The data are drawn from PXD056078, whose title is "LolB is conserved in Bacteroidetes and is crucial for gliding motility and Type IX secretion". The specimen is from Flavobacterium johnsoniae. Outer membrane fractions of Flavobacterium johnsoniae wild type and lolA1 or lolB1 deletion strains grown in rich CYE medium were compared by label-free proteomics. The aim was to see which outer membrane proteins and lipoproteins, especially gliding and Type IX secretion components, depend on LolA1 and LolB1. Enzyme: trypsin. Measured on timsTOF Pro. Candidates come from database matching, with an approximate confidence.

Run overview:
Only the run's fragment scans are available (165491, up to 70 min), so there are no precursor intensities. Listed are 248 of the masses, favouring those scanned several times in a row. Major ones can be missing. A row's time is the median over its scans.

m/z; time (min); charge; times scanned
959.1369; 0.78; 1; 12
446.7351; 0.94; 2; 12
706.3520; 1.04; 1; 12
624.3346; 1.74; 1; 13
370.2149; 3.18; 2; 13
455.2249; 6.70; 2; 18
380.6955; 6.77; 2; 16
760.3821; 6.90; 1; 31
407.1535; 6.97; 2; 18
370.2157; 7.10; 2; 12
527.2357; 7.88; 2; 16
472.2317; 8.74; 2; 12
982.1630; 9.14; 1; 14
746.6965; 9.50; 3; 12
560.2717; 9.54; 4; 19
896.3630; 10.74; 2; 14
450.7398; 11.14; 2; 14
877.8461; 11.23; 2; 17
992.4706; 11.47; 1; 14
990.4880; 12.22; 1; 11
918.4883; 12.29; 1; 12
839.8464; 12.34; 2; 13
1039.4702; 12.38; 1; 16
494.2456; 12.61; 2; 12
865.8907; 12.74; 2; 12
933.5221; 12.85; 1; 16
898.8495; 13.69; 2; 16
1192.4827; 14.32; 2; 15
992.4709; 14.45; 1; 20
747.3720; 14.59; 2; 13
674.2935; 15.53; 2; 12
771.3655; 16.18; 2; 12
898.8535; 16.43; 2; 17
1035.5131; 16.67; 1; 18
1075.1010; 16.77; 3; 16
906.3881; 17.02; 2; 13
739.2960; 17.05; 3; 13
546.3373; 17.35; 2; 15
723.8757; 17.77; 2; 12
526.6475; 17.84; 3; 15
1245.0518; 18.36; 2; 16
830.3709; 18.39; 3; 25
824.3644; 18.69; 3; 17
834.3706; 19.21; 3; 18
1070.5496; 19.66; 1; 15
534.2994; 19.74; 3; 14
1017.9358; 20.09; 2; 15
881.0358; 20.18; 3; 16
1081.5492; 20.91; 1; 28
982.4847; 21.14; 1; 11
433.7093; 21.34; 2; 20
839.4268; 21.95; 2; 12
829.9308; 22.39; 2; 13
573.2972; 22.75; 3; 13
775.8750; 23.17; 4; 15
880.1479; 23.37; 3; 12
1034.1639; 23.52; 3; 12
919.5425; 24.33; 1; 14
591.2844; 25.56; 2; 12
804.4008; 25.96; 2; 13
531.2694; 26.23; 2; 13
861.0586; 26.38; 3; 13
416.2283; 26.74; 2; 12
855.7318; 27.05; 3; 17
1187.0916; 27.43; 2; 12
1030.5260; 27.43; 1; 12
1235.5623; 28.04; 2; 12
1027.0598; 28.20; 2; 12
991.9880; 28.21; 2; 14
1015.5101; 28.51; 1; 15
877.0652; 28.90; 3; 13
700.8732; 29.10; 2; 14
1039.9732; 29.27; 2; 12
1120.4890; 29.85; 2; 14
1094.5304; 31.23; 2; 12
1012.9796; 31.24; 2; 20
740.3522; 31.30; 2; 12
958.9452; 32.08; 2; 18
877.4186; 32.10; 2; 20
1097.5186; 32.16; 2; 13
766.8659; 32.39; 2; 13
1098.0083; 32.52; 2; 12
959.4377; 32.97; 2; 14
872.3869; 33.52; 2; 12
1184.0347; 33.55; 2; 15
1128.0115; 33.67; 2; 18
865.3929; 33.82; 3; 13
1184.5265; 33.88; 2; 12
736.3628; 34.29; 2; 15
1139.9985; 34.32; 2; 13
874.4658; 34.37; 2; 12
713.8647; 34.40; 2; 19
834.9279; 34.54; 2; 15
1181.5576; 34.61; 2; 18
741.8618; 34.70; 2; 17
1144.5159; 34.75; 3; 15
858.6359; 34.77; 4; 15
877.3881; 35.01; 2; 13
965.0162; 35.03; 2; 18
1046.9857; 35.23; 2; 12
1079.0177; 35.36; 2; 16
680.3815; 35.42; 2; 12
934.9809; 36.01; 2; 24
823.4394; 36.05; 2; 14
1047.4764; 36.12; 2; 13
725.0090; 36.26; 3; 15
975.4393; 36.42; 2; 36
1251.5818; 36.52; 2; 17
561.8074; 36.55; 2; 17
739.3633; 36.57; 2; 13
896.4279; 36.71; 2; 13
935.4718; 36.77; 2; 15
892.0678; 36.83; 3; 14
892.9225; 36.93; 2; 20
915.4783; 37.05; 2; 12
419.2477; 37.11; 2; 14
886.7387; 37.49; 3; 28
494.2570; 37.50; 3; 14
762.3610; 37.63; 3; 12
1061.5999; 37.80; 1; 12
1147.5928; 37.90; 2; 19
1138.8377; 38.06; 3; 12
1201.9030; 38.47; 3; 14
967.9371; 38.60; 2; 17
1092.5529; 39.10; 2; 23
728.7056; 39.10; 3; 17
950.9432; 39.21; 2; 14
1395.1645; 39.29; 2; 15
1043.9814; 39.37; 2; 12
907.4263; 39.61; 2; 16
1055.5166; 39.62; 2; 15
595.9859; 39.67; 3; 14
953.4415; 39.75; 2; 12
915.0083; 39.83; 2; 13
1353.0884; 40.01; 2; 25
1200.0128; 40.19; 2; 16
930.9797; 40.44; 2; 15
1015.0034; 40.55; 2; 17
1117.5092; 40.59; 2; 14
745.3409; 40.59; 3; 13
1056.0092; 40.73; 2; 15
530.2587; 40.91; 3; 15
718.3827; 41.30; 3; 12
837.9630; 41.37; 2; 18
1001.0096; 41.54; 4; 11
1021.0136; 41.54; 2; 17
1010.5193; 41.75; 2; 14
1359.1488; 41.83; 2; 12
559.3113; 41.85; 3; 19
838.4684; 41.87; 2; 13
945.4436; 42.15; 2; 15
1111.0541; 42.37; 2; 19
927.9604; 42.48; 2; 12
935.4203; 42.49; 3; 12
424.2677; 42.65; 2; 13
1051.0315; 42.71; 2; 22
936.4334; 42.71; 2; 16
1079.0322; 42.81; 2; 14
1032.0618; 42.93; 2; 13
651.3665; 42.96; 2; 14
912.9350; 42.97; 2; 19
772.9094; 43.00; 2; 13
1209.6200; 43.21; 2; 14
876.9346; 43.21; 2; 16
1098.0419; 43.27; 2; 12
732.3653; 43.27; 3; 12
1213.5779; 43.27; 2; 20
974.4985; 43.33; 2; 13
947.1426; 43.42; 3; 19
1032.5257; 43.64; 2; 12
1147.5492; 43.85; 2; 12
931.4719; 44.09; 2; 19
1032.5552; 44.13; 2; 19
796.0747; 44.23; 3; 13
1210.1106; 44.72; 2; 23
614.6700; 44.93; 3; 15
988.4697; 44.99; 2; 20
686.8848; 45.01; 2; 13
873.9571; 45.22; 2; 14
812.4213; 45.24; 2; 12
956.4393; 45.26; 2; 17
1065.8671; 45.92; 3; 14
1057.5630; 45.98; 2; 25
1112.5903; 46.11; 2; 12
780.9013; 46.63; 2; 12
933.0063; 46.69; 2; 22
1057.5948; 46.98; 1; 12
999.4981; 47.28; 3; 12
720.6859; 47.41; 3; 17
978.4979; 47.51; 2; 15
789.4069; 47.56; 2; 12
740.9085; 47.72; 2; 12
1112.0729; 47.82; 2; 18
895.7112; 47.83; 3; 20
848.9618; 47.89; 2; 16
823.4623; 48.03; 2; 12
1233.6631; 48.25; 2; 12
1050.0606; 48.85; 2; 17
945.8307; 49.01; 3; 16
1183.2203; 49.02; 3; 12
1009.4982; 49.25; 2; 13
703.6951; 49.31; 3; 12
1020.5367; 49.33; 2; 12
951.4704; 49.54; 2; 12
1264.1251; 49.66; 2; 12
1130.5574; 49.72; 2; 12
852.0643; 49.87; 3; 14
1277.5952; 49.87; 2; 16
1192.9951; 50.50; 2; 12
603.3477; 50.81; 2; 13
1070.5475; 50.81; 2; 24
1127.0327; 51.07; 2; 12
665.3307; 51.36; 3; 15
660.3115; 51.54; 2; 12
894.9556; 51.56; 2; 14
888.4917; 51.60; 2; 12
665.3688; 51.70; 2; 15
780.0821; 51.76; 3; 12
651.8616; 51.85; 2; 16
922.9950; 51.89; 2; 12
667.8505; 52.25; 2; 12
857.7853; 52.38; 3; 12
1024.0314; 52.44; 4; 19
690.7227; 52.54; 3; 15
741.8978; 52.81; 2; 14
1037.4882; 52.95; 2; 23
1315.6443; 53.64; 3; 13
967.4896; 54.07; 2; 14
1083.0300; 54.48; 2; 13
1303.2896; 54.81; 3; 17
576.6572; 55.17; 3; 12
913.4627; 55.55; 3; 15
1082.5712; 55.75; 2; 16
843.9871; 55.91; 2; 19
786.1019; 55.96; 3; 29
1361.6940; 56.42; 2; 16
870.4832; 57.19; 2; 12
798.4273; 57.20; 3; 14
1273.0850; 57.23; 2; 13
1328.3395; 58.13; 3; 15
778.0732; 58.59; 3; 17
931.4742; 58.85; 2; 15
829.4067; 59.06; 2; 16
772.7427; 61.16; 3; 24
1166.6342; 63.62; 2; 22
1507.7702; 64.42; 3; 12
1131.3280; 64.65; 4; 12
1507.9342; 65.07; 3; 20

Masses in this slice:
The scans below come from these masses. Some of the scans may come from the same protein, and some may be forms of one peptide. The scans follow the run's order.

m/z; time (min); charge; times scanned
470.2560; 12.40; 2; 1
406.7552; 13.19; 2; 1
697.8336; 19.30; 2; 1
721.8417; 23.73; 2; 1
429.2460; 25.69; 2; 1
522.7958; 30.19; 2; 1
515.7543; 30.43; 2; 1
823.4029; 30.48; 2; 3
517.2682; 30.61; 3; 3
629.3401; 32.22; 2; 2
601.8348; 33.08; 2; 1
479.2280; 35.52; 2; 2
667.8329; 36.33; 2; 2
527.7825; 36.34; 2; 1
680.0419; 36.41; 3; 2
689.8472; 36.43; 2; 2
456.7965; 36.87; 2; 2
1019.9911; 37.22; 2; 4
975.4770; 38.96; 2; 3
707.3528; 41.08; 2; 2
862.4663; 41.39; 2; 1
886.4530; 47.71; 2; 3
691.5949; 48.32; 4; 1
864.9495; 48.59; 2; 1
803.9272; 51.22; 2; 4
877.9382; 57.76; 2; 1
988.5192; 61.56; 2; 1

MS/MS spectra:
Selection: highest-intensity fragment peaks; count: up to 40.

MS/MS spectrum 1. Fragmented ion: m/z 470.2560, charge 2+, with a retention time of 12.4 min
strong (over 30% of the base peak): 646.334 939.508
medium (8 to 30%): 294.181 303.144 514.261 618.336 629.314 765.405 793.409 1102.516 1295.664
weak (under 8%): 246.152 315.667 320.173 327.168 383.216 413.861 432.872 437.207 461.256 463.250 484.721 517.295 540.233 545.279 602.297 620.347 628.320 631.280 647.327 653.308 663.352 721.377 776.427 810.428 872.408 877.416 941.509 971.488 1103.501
Fragment annotation: y2 at 294.181; y5 at 620.347; y6 at 776.427; b2 at 320.173; b4 at 545.279; b5 at 646.334; b6 at 793.409; b2-NH3 at 303.144; b5-H2O at 628.320; b5-NH3 at 629.314; a5 at 618.336; a6 at 765.405; parent-H2O++ at 461.256; parent at 939.508; PQT internal at 327.168
Matches:
#1 YRPQTFK	near certain

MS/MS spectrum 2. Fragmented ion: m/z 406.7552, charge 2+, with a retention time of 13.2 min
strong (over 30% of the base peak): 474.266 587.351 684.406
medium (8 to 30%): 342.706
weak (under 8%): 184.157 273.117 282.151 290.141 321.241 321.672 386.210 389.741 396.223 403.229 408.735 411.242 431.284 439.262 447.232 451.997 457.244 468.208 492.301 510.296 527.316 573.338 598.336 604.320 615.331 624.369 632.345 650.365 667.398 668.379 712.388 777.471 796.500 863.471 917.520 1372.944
Fragment annotation: y2 at 290.141; y3 at 403.229; y4 at 474.266; y5 at 587.351; y6 at 684.406; y6++ at 342.706; y2-NH3 at 273.117; y4-NH3 at 457.244
Matches:
#1 KPLAIDR	near certain

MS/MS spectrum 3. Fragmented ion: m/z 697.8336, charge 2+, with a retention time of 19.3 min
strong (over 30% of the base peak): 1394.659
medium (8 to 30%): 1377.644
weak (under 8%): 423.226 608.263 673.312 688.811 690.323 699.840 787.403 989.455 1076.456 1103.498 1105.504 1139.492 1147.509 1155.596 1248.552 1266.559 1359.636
Fragment annotation: y7 at 787.403; y9 at 989.455; y10 at 1103.498; y11 at 1266.559; b5 at 608.263; b9 at 1076.456; b10 at 1147.509; b11 at 1248.552; parent at 1394.659
Matches:
#1 KYNSDYSFAATK	very likely

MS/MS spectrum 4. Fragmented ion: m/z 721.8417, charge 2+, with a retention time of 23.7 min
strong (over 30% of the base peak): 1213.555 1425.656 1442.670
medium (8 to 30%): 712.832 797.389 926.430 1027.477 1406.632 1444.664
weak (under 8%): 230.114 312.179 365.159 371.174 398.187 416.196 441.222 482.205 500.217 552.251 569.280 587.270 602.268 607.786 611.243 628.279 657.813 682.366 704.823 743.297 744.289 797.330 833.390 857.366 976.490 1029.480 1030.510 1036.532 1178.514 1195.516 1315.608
Fragment annotation: y2 at 312.179; y3 at 441.222; y4 at 569.280; y5 at 682.366; y6 at 797.389; y7 at 926.430; y8 at 1027.477; y9 at 1213.555; y10++ at 657.813; b2 at 230.114; b3 at 416.196; y4-NH3 at 552.251; b3-H2O at 398.187; b4-NH3 at 500.217; b5-H2O at 628.279; b6-H2O at 743.297; b6-NH3 at 744.289; b7-NH3 at 857.366; parent-H2O++ at 712.832; parent at 1442.670
Matches:
#1 QTWTEDLQEHR	near certain

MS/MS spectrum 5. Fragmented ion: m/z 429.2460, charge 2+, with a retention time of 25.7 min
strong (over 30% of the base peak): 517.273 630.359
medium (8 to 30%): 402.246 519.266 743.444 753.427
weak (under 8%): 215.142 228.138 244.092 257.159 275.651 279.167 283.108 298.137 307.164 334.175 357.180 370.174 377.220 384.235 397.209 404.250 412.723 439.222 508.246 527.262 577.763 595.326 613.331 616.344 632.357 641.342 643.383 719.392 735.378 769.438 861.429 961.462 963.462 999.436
Fragment annotation: y3 at 402.246; y4 at 517.273; y5 at 630.359; y6 at 743.444; b2 at 228.138; y2-NH3 at 257.159; y3-H2O at 384.235; y5-NH3 at 613.331; y5-NH3++ at 307.164; b4-NH3 at 439.222; DQ internal at 244.092; IDQ internal at 357.180
Matches:
#1 NLIDQVR	near certain

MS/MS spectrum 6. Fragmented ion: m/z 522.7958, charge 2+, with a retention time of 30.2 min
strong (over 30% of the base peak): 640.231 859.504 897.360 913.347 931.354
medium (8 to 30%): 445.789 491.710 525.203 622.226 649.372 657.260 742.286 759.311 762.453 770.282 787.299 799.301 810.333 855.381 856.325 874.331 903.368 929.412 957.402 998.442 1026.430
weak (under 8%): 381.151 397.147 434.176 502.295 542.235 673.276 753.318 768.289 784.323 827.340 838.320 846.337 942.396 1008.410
Fragment annotation: y6 at 502.295; y7 at 649.372; y8 at 762.453; y9 at 859.504
Matches:
#1 GQPIFGAVAGK	very likely

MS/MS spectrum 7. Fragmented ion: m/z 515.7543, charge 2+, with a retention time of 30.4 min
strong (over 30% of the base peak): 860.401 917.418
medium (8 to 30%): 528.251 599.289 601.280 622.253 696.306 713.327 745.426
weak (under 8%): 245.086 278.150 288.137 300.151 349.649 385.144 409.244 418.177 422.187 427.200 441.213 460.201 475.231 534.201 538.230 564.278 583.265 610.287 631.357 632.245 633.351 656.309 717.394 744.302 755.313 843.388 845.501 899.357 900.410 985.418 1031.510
Fragment annotation: y2 at 278.150; y3 at 441.213; y4 at 528.251; y5 at 599.289; y5++ at 300.151; y6 at 713.327; y7 at 860.401; y8 at 917.418; y6-NH3 at 696.306; y7-NH3++ at 422.187; y8-NH3 at 900.410
Matches:
#1 IGFNASYMK	near certain

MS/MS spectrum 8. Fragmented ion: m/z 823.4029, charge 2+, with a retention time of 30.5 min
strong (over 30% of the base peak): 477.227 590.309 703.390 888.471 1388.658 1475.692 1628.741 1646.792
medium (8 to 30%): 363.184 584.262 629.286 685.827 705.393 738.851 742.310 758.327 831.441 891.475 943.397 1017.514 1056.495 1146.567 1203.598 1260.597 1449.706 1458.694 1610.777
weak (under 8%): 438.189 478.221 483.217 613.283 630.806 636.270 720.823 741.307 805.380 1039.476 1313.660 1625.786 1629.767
Fragment annotation: y3 at 363.184; y4 at 477.227; y5 at 590.309; y6 at 703.390; y7 at 831.441; y8 at 888.471; y9 at 1017.514; y10 at 1146.567; y11 at 1260.597; y11++ at 630.806; y12 at 1388.658; y13 at 1475.692; b6 at 629.286; b7 at 758.327; b9 at 943.397; b10 at 1056.495; y12-H2O++ at 685.827; b5-NH3 at 483.217; b7-NH3 at 741.307; b10-NH3 at 1039.476
Matches:
#1 GISQNEEGQIINGMR	near certain

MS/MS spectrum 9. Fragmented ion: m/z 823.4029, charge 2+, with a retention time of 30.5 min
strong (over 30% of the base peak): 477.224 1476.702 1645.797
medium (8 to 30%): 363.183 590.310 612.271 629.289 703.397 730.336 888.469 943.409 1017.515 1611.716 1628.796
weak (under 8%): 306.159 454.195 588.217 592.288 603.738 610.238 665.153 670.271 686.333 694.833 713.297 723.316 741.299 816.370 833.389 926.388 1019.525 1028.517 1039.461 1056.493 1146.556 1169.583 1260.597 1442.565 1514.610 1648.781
The same precursor as scan 8 and at about the same time. The peaks in common include that scan's y3, y4, y5, y6, y8, y9, y10 and y11.
Fragment annotation: y2 at 306.159; y3 at 363.183; y4 at 477.224; y5 at 590.310; y6 at 703.397; y8 at 888.469; y9 at 1017.515; y10 at 1146.556; y11 at 1260.597; y12++ at 694.833; b6 at 629.289; b9 at 943.409; b10 at 1056.493; b11 at 1169.583; b6-NH3 at 612.271; b7-NH3 at 741.299; b9-NH3 at 926.388; b10-NH3 at 1039.461; parent at 1645.797
Matches:
#1 GISQNEEGQIINGMR	near certain

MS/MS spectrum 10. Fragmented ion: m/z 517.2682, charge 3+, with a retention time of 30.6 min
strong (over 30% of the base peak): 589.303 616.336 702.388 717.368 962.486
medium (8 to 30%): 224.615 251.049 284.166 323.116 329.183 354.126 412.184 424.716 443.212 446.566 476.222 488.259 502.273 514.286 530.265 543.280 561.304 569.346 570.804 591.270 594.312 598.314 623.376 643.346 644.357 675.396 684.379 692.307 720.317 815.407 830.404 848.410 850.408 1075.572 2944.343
Fragment annotation: y4 at 502.273; y6 at 717.368; y7 at 848.410; y7++ at 424.716; y12+++ at 488.259; b4 at 476.222; b5 at 589.303; b6 at 702.388; y7-H2O at 830.404; y10-H2O++ at 594.312; b6-H2O at 684.379; b7-H2O at 815.407; a5 at 561.304
Matches:
#1 SKEMILMTNFAHK	very likely

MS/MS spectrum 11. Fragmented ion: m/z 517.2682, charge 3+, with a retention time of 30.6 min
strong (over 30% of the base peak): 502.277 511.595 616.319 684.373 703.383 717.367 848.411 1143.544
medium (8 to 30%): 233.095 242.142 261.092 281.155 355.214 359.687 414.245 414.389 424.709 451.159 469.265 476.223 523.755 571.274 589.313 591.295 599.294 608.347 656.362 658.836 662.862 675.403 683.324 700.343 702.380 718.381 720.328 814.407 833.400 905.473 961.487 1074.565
The same precursor as scan 10 and at about the same time. Shared peaks include that scan's b4, b5, b6, y4, y6, y7 and y7++.
Fragment annotation: y3 at 355.214; y4 at 502.277; y5 at 616.319; y6 at 717.367; y7 at 848.411; y7++ at 424.709; y8 at 961.487; y9 at 1074.565; b4 at 476.223; b5 at 589.313; b6 at 702.380; y5-NH3 at 599.294; y6-NH3 at 700.343; y11-H2O++ at 658.836; b6-H2O at 684.373; parent-NH3+++ at 511.595; MT internal at 233.095; EM internal at 261.092
Matches:
#1 SKEMILMTNFAHK	near certain

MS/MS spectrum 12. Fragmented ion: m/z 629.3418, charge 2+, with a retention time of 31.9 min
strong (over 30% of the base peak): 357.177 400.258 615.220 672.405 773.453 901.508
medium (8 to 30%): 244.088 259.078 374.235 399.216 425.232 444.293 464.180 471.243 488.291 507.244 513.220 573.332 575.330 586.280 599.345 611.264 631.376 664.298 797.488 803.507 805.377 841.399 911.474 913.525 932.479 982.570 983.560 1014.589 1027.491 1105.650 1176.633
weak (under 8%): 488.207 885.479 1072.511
Fragment annotation: y4 at 444.293; y5 at 573.332; y6 at 672.405; y7 at 773.453; y8 at 901.508; y9 at 1014.589; b2 at 244.088; b3 at 357.177; b5 at 586.280
Matches:
#1 NELQTVEIVGR	near certain

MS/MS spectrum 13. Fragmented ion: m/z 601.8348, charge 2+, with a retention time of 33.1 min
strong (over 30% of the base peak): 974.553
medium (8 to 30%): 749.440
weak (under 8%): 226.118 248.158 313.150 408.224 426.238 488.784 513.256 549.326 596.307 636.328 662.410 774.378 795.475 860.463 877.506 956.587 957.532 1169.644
Fragment annotation: y2 at 248.158; y5 at 549.326; y6 at 662.410; y7 at 749.440; y8 at 877.506; y9 at 974.553; y9-NH3 at 957.532; b6-H2O at 636.328; PQ internal at 226.118; PQS internal at 313.150; IPQS internal at 426.238
Matches:
#1 DIPQSISTITK	near certain

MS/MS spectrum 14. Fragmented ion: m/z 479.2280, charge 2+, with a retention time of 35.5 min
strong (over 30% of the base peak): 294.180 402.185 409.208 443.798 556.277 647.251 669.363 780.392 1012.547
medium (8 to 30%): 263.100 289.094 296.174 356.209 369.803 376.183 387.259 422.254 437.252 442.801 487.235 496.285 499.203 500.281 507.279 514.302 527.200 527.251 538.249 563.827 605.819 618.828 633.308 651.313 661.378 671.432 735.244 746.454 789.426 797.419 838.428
Fragment annotation: y2 at 294.180; y3 at 409.208; y4 at 556.277; y5 at 669.363; y6 at 797.419; b2 at 289.094; b3 at 402.185; y6-NH3 at 780.392; b5-NH3 at 647.251; FD internal at 263.100
Matches:
#1 C[Carbamidomethyl]QIFDFK	near certain

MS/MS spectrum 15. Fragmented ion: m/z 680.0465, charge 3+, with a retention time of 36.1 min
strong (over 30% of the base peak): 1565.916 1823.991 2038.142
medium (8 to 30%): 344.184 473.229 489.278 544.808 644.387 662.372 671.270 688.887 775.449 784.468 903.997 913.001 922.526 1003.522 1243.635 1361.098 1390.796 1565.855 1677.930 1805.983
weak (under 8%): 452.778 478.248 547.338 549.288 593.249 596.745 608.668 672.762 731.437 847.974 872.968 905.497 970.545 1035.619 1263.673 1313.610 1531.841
Fragment annotation: y4 at 478.248; y5 at 549.288; y6 at 662.372; y7 at 775.449; y8 at 922.526; y9 at 1035.619; y14 at 1565.916; y15++ at 847.974; y16 at 1823.991; y16+++ at 608.668; b3 at 344.184; b4 at 473.229; b9 at 1003.522; b11 at 1263.673; b12++ at 688.887; y8-NH3 at 905.497; y15-NH3 at 1677.930; y16-H2O at 1805.983; y16-NH3++ at 903.997; b16-H2O++ at 872.968; PKHAI internal at 547.338; PPKHAI internal at 644.387
Matches:
#1 TLEEPPKHAIFILATTEK	near certain

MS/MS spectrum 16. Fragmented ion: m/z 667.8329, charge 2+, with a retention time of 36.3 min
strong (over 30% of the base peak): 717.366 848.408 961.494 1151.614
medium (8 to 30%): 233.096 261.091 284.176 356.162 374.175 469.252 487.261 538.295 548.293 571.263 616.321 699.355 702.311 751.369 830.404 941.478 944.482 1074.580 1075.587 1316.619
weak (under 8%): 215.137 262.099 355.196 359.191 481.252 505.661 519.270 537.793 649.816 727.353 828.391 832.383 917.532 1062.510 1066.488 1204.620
Against scan 10, the neutral mass is about 215.13 Da lighter. Shared peaks include scan 10's y6 and y7. Shifted by that mass: scan 10's b4 to 261.091 (b2 here), b5 to 374.175 (b3 here), b6 to 487.261 (b4 here).
Fragment annotation: y2 at 284.176; y5 at 616.321; y6 at 717.366; y6++ at 359.191; y7 at 848.408; y8 at 961.494; y8++ at 481.252; y9 at 1074.580; y9++ at 537.793; b2 at 261.091; b3 at 374.175; b4 at 487.261; y6-H2O at 699.355; y7-H2O at 830.404; b3-H2O at 356.162; b4-H2O at 469.252; a2 at 233.096
Matches:
#1 EMILMTNFAHK	near certain

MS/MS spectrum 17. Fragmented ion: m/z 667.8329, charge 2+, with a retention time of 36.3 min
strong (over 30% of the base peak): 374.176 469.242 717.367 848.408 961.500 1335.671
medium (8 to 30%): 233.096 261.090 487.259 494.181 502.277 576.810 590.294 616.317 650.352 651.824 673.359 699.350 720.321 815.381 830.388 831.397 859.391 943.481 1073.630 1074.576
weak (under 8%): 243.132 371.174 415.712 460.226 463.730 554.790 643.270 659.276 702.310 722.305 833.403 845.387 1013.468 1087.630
The same precursor as scan 16 and at about the same time. The peaks in common include scan 16's b2, b3, b4, y5, y6, y7, y8 and y9.
Fragment annotation: y4 at 502.277; y5 at 616.317; y6 at 717.367; y7 at 848.408; y8 at 961.500; y9 at 1074.576; b2 at 261.090; b3 at 374.176; b4 at 487.259; y6-H2O at 699.350; y8-H2O at 943.481; b7-H2O at 815.381; a2 at 233.096; LMTN internal at 460.226
Matches:
#1 EMILMTNFAHK	near certain

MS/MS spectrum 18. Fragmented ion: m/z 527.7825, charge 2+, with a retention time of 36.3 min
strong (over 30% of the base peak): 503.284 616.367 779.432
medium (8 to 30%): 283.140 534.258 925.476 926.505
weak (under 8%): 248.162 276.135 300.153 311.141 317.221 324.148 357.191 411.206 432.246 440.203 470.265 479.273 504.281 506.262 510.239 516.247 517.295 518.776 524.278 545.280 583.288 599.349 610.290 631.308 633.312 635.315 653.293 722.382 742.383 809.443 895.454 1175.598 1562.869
Fragment annotation: y3 at 317.221; y4 at 432.246; y5 at 503.284; y6 at 616.367; y7 at 779.432; y8 at 926.505; b3 at 276.135; parent-H2O++ at 518.776; FY internal at 311.141
Matches:
#1 GAFYLADAVK	near certain

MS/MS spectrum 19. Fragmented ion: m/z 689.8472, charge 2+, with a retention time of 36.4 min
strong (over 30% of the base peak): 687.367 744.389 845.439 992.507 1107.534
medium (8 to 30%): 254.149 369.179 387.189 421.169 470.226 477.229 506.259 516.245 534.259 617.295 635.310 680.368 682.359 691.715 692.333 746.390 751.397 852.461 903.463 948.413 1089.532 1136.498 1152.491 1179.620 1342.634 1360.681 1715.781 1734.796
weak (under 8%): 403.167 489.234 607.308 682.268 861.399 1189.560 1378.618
Fragment annotation: y4 at 477.229; y6 at 687.367; y7 at 744.389; y8 at 845.439; y9 at 992.507; y10 at 1107.534; b4 at 387.189; b5 at 534.259; b6 at 635.310; b7 at 692.333; y10-H2O at 1089.532; b3-H2O at 254.149; b4-H2O at 369.179; b5-H2O at 516.245; b6-H2O at 617.295; a5 at 506.259; a6 at 607.308
Matches:
#1 GTLDFTGPLNESK	near certain

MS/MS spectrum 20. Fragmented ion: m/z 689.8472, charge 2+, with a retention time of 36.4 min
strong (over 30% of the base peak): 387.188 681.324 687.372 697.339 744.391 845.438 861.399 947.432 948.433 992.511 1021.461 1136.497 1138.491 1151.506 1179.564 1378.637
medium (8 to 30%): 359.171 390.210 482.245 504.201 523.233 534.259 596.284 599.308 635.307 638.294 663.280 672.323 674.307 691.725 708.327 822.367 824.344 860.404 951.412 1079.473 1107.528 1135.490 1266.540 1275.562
The same precursor as scan 19 and at about the same time. Recurring here: that scan's b4, b5, b6, y6, y7, y8, y9 and y10.
Fragment annotation: y6 at 687.372; y7 at 744.391; y8 at 845.438; y9 at 992.511; y10 at 1107.528; b4 at 387.188; b5 at 534.259; b6 at 635.307
Matches:
#1 GTLDFTGPLNESK	very likely
Looks chimeric with: LEGMSYSQFMGK/2 at m/z 689.31, with y4 at 482.245; y6 at 697.339; y7 at 860.404; y8 at 947.432; y10 at 1135.490

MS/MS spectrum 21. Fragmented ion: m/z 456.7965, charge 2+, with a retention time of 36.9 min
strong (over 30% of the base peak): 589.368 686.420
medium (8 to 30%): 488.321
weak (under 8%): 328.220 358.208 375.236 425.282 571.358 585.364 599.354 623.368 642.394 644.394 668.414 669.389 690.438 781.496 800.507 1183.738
Fragment annotation: y3 at 375.236; y4 at 488.321; y5 at 589.368; y6 at 686.420; y3-NH3 at 358.208; y5-H2O at 571.358; y6-H2O at 668.414; y6-NH3 at 669.389; y7-H2O at 781.496
Matches:
#1 ILPTILSR	likely
#2 IIPTILSR	long shot
The sequence fits with Ile and with Leu.

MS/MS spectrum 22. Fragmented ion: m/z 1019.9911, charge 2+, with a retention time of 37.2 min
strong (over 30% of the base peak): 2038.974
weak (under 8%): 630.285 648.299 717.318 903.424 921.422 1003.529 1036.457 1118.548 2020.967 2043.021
Fragment annotation: y10 at 1003.529; y11 at 1118.548; b7 at 648.299; b10 at 921.422; b11 at 1036.457; b7-H2O at 630.285; b8-H2O at 717.318; b10-H2O at 903.424; parent at 2038.974
Matches:
#1 GPSSATFSSVDPGGSINMVTK	toss-up

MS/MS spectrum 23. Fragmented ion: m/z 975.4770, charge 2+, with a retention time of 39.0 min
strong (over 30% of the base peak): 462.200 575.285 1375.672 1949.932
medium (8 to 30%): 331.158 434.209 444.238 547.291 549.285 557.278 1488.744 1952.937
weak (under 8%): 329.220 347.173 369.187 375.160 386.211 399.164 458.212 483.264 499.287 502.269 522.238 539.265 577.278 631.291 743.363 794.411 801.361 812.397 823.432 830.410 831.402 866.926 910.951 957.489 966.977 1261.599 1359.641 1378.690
Fragment annotation: y6 at 794.411; y7 at 957.489; y11 at 1375.672; y12 at 1488.744; b5 at 462.200; b6 at 575.285; b8 at 743.363; b9 at 830.410; y10-NH3 at 1261.599; y10-NH3++ at 631.291; b6-H2O at 557.278; b9-H2O at 812.397; a5 at 434.209; a6 at 547.291; parent-NH3++ at 966.977; parent at 1949.932; SSGV internal at 331.158
Matches:
#1 MSSGVIPASYYNQYTIR	very likely

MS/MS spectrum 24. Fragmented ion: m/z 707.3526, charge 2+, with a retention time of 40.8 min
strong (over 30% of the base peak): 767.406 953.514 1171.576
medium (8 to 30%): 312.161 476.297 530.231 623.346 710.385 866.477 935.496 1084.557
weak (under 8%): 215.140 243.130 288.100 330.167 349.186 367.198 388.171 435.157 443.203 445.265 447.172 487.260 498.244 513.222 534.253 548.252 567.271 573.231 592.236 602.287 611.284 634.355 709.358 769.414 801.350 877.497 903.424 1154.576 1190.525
Fragment annotation: y5 at 623.346; y6 at 710.385; y7 at 767.406; y8 at 866.477; y9 at 953.514; y10 at 1084.557; y11 at 1171.576; b2 at 243.130; b3 at 330.167; y9-H2O at 935.496; y10-NH3++ at 534.253; b3-H2O at 312.161; b4-H2O at 443.203; b5-H2O at 530.231; a2 at 215.140
Matches:
#1 EISMSVGSFSTLR	near certain

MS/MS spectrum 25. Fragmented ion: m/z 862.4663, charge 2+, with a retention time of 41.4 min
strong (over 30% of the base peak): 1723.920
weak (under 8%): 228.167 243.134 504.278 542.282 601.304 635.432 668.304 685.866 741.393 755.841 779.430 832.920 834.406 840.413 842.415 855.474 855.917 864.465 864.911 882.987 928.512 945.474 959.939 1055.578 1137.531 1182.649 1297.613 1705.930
Fragment annotation: y7 at 779.430; y11 at 1182.649; b2 at 243.134; b5 at 542.282; parent at 1723.920
Matches:
#1 ELIADKGAFYLADAVK	toss-up

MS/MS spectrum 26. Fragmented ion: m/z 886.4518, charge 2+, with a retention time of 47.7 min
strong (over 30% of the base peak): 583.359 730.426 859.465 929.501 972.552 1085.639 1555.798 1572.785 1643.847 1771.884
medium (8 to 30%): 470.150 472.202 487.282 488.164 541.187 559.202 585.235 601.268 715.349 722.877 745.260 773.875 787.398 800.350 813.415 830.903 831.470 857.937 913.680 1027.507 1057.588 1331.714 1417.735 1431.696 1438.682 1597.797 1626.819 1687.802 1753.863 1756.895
Fragment annotation: y8 at 929.501; y13 at 1643.847; b5 at 715.349; b13 at 1597.797; y13-NH3 at 1626.819; y13-H2O++ at 813.415; b4-NH3 at 585.235
Matches:
#1 QYYFLQPLTSNIER	very likely

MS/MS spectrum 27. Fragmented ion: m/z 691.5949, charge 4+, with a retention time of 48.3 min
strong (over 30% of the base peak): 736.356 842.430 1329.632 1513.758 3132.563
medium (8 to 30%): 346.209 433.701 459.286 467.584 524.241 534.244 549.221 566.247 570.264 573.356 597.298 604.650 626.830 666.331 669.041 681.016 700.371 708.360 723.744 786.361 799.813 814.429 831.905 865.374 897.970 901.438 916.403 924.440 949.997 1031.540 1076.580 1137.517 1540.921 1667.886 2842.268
Fragment annotation: y3 at 346.209; y4 at 459.286; y11++ at 626.830; y12++ at 700.371; y13 at 1513.758; y15++ at 842.430; y16+++ at 604.650; y17++ at 949.997; b5 at 566.247; b7 at 736.356; b11 at 1137.517; y16-NH3++ at 897.970
Matches:
#1 EHLADVAESQGINFEDDALHIIAQK	very likely

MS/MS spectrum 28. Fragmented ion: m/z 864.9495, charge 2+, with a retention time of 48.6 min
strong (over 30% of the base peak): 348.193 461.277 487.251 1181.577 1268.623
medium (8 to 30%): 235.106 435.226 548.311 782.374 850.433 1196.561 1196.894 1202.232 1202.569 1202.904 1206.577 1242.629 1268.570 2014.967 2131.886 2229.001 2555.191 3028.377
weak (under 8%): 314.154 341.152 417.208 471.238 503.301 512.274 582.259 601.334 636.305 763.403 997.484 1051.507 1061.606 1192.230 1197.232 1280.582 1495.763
Fragment annotation: y4 at 487.251; y6 at 763.403; y7 at 850.433; y8 at 997.484; y10 at 1181.577; y11 at 1268.623; b2 at 235.106; b3 at 348.193; b4 at 461.277; b5 at 548.311; b11 at 1242.629; y7-NH3++ at 417.208; PSFSY internal at 582.259
Matches:
#1 SFLISPSFSYIPNEK	near certain

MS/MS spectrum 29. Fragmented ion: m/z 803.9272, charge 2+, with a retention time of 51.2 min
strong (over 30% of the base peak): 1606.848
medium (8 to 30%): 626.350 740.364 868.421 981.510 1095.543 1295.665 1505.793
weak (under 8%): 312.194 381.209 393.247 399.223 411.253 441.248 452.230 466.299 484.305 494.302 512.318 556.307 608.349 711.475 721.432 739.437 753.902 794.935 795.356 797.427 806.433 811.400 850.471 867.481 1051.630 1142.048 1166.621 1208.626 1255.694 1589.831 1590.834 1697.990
Fragment annotation: y3 at 441.248; y6 at 740.364; y7 at 811.400; y8 at 868.421; y9 at 981.510; y10 at 1095.543; y11 at 1208.626; y12 at 1295.665; y14 at 1505.793; b3 at 312.194; b4 at 399.223; b5 at 512.318; b6 at 626.350; b7 at 739.437; b9 at 867.481; b12 at 1166.621; b4-H2O at 381.209; b5-H2O at 494.302; b6-H2O at 608.349; b7-H2O at 721.432; b9-NH3 at 850.471; parent-H2O++ at 794.935; parent at 1606.848
Matches:
#1 TPISLNLGAPSDFFK	near certain

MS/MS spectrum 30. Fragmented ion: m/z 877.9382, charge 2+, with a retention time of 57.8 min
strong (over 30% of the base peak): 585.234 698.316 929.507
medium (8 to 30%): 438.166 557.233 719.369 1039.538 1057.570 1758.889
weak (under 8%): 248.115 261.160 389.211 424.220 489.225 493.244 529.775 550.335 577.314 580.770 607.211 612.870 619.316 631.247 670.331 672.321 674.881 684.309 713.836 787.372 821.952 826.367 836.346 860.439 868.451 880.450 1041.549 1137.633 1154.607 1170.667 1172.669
Fragment annotation: y6 at 719.369; y8 at 929.507; y9 at 1057.570; y10 at 1170.667; b3 at 438.166; b4 at 585.234; b5 at 698.316; b6 at 826.367; y9-H2O at 1039.538; y10-NH3++ at 577.314; FL internal at 261.160; YFL internal at 424.220
Matches:
#1 [Gln->pyro-Glu]-QYYFLQPLTSNIER	very likely

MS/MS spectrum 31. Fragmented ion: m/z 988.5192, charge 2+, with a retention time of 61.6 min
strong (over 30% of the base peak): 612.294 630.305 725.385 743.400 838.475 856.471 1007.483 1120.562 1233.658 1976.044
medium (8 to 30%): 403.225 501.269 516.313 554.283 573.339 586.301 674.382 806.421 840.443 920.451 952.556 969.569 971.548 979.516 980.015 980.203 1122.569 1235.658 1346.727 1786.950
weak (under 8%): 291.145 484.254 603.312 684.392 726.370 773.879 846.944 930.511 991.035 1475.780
Fragment annotation: y3 at 403.225; y4 at 516.313; y5 at 573.339; y6 at 674.382; y8 at 920.451; y9 at 1007.483; y10 at 1120.562; y11 at 1233.658; y12 at 1346.727; y13 at 1475.780; b5 at 501.269; b6 at 630.305; b7 at 743.400; b8 at 856.471; b9 at 969.569; y16-NH3 at 1786.950; b6-H2O at 612.294; b7-H2O at 725.385; b7-NH3 at 726.370; b8-H2O at 838.475; parent-H2O++ at 979.516; parent-NH3++ at 980.015; parent at 1976.044
Matches:
#1 TAINTELILSDMTGILDR	near certain

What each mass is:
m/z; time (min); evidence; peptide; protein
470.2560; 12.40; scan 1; YRPQTFK; dnaX
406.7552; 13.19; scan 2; KPLAIDR; TonB-dependent siderophore receptor (A5FEM7)
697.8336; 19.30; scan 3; KYNSDYSFAATK; TonB-dependent siderophore receptor (A5FEM7)
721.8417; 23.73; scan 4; QTWTEDLQEHR; TonB-dependent siderophore receptor (A5FEM7)
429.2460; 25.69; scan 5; NLIDQVR; dnaX
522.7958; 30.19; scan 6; GQPIFGAVAGK; TonB-dependent siderophore receptor (A5FEM7)
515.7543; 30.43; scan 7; IGFNASYMK; TonB-dependent siderophore receptor (A5FEM7)
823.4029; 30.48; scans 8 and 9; GISQNEEGQIINGMR; TonB-dependent siderophore receptor (A5FEM7)
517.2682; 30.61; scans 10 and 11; SKEMILMTNFAHK; TonB-dependent siderophore receptor (A5FEM7)
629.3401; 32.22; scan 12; NELQTVEIVGR; TonB-dependent siderophore receptor (A5FEM7)
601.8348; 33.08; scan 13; DIPQSISTITK; TonB-dependent siderophore receptor (A5FEM7)
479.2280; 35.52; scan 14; C[Carbamidomethyl]QIFDFK; dnaX
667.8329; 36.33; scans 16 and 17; EMILMTNFAHK; TonB-dependent siderophore receptor (A5FEM7)
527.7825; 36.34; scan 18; GAFYLADAVK; TonB-dependent siderophore receptor (A5FEM7)
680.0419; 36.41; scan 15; TLEEPPKHAIFILATTEK; dnaX
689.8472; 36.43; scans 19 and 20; GTLDFTGPLNESK; TonB-dependent siderophore receptor (A5FEM7)
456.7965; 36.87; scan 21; ILPTILSR (I or L uncertain); dnaX
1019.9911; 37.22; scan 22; GPSSATFSSVDPGGSINMVTK (uncertain); TonB-dependent siderophore receptor (A5FEM7), if the peptide is right
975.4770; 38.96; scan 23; MSSGVIPASYYNQYTIR; TonB-dependent siderophore receptor (A5FEM7)
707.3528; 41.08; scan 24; EISMSVGSFSTLR; TonB-dependent siderophore receptor (A5FEM7)
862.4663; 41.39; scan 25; ELIADKGAFYLADAVK (uncertain); TonB-dependent siderophore receptor (A5FEM7), if the peptide is right
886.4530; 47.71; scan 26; QYYFLQPLTSNIER; TonB-dependent siderophore receptor (A5FEM7)
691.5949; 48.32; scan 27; EHLADVAESQGINFEDDALHIIAQK; dnaX
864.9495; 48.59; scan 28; SFLISPSFSYIPNEK; TonB-dependent siderophore receptor (A5FEM7)
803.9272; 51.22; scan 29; TPISLNLGAPSDFFK; TonB-dependent siderophore receptor (A5FEM7)
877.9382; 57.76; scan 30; [Gln->pyro-Glu]-QYYFLQPLTSNIER; TonB-dependent siderophore receptor (A5FEM7)
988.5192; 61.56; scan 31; TAINTELILSDMTGILDR; TonB-dependent siderophore receptor (A5FEM7)

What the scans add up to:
- Scans 1, 5, 14, 15, 21 and 27: 6 peptides of DNA polymerase III subunit gamma/tau (dnaX, A0A1M5UIV5). These scans cover residues 11-17, 95-101, 131-148, 151-165 and 174-198 of its 361 residues.
- Scans 2, 3, 4, 6, 7, 8, 9, 10, 11, 12, 13, 16, 17, 18, 19, 20, 23, 24, 26, 28, 29, 30 and 31: 18 peptides of TonB-dependent siderophore receptor (Fjoh_3331, A5FEM7). These scans cover residues 42-52, 56-67, 74-84, 91-132, 135-148, 175-181, 183-208, 232-275, 281-308 and 313-332 of its 766 residues. Scans 22 and 25 may belong here too.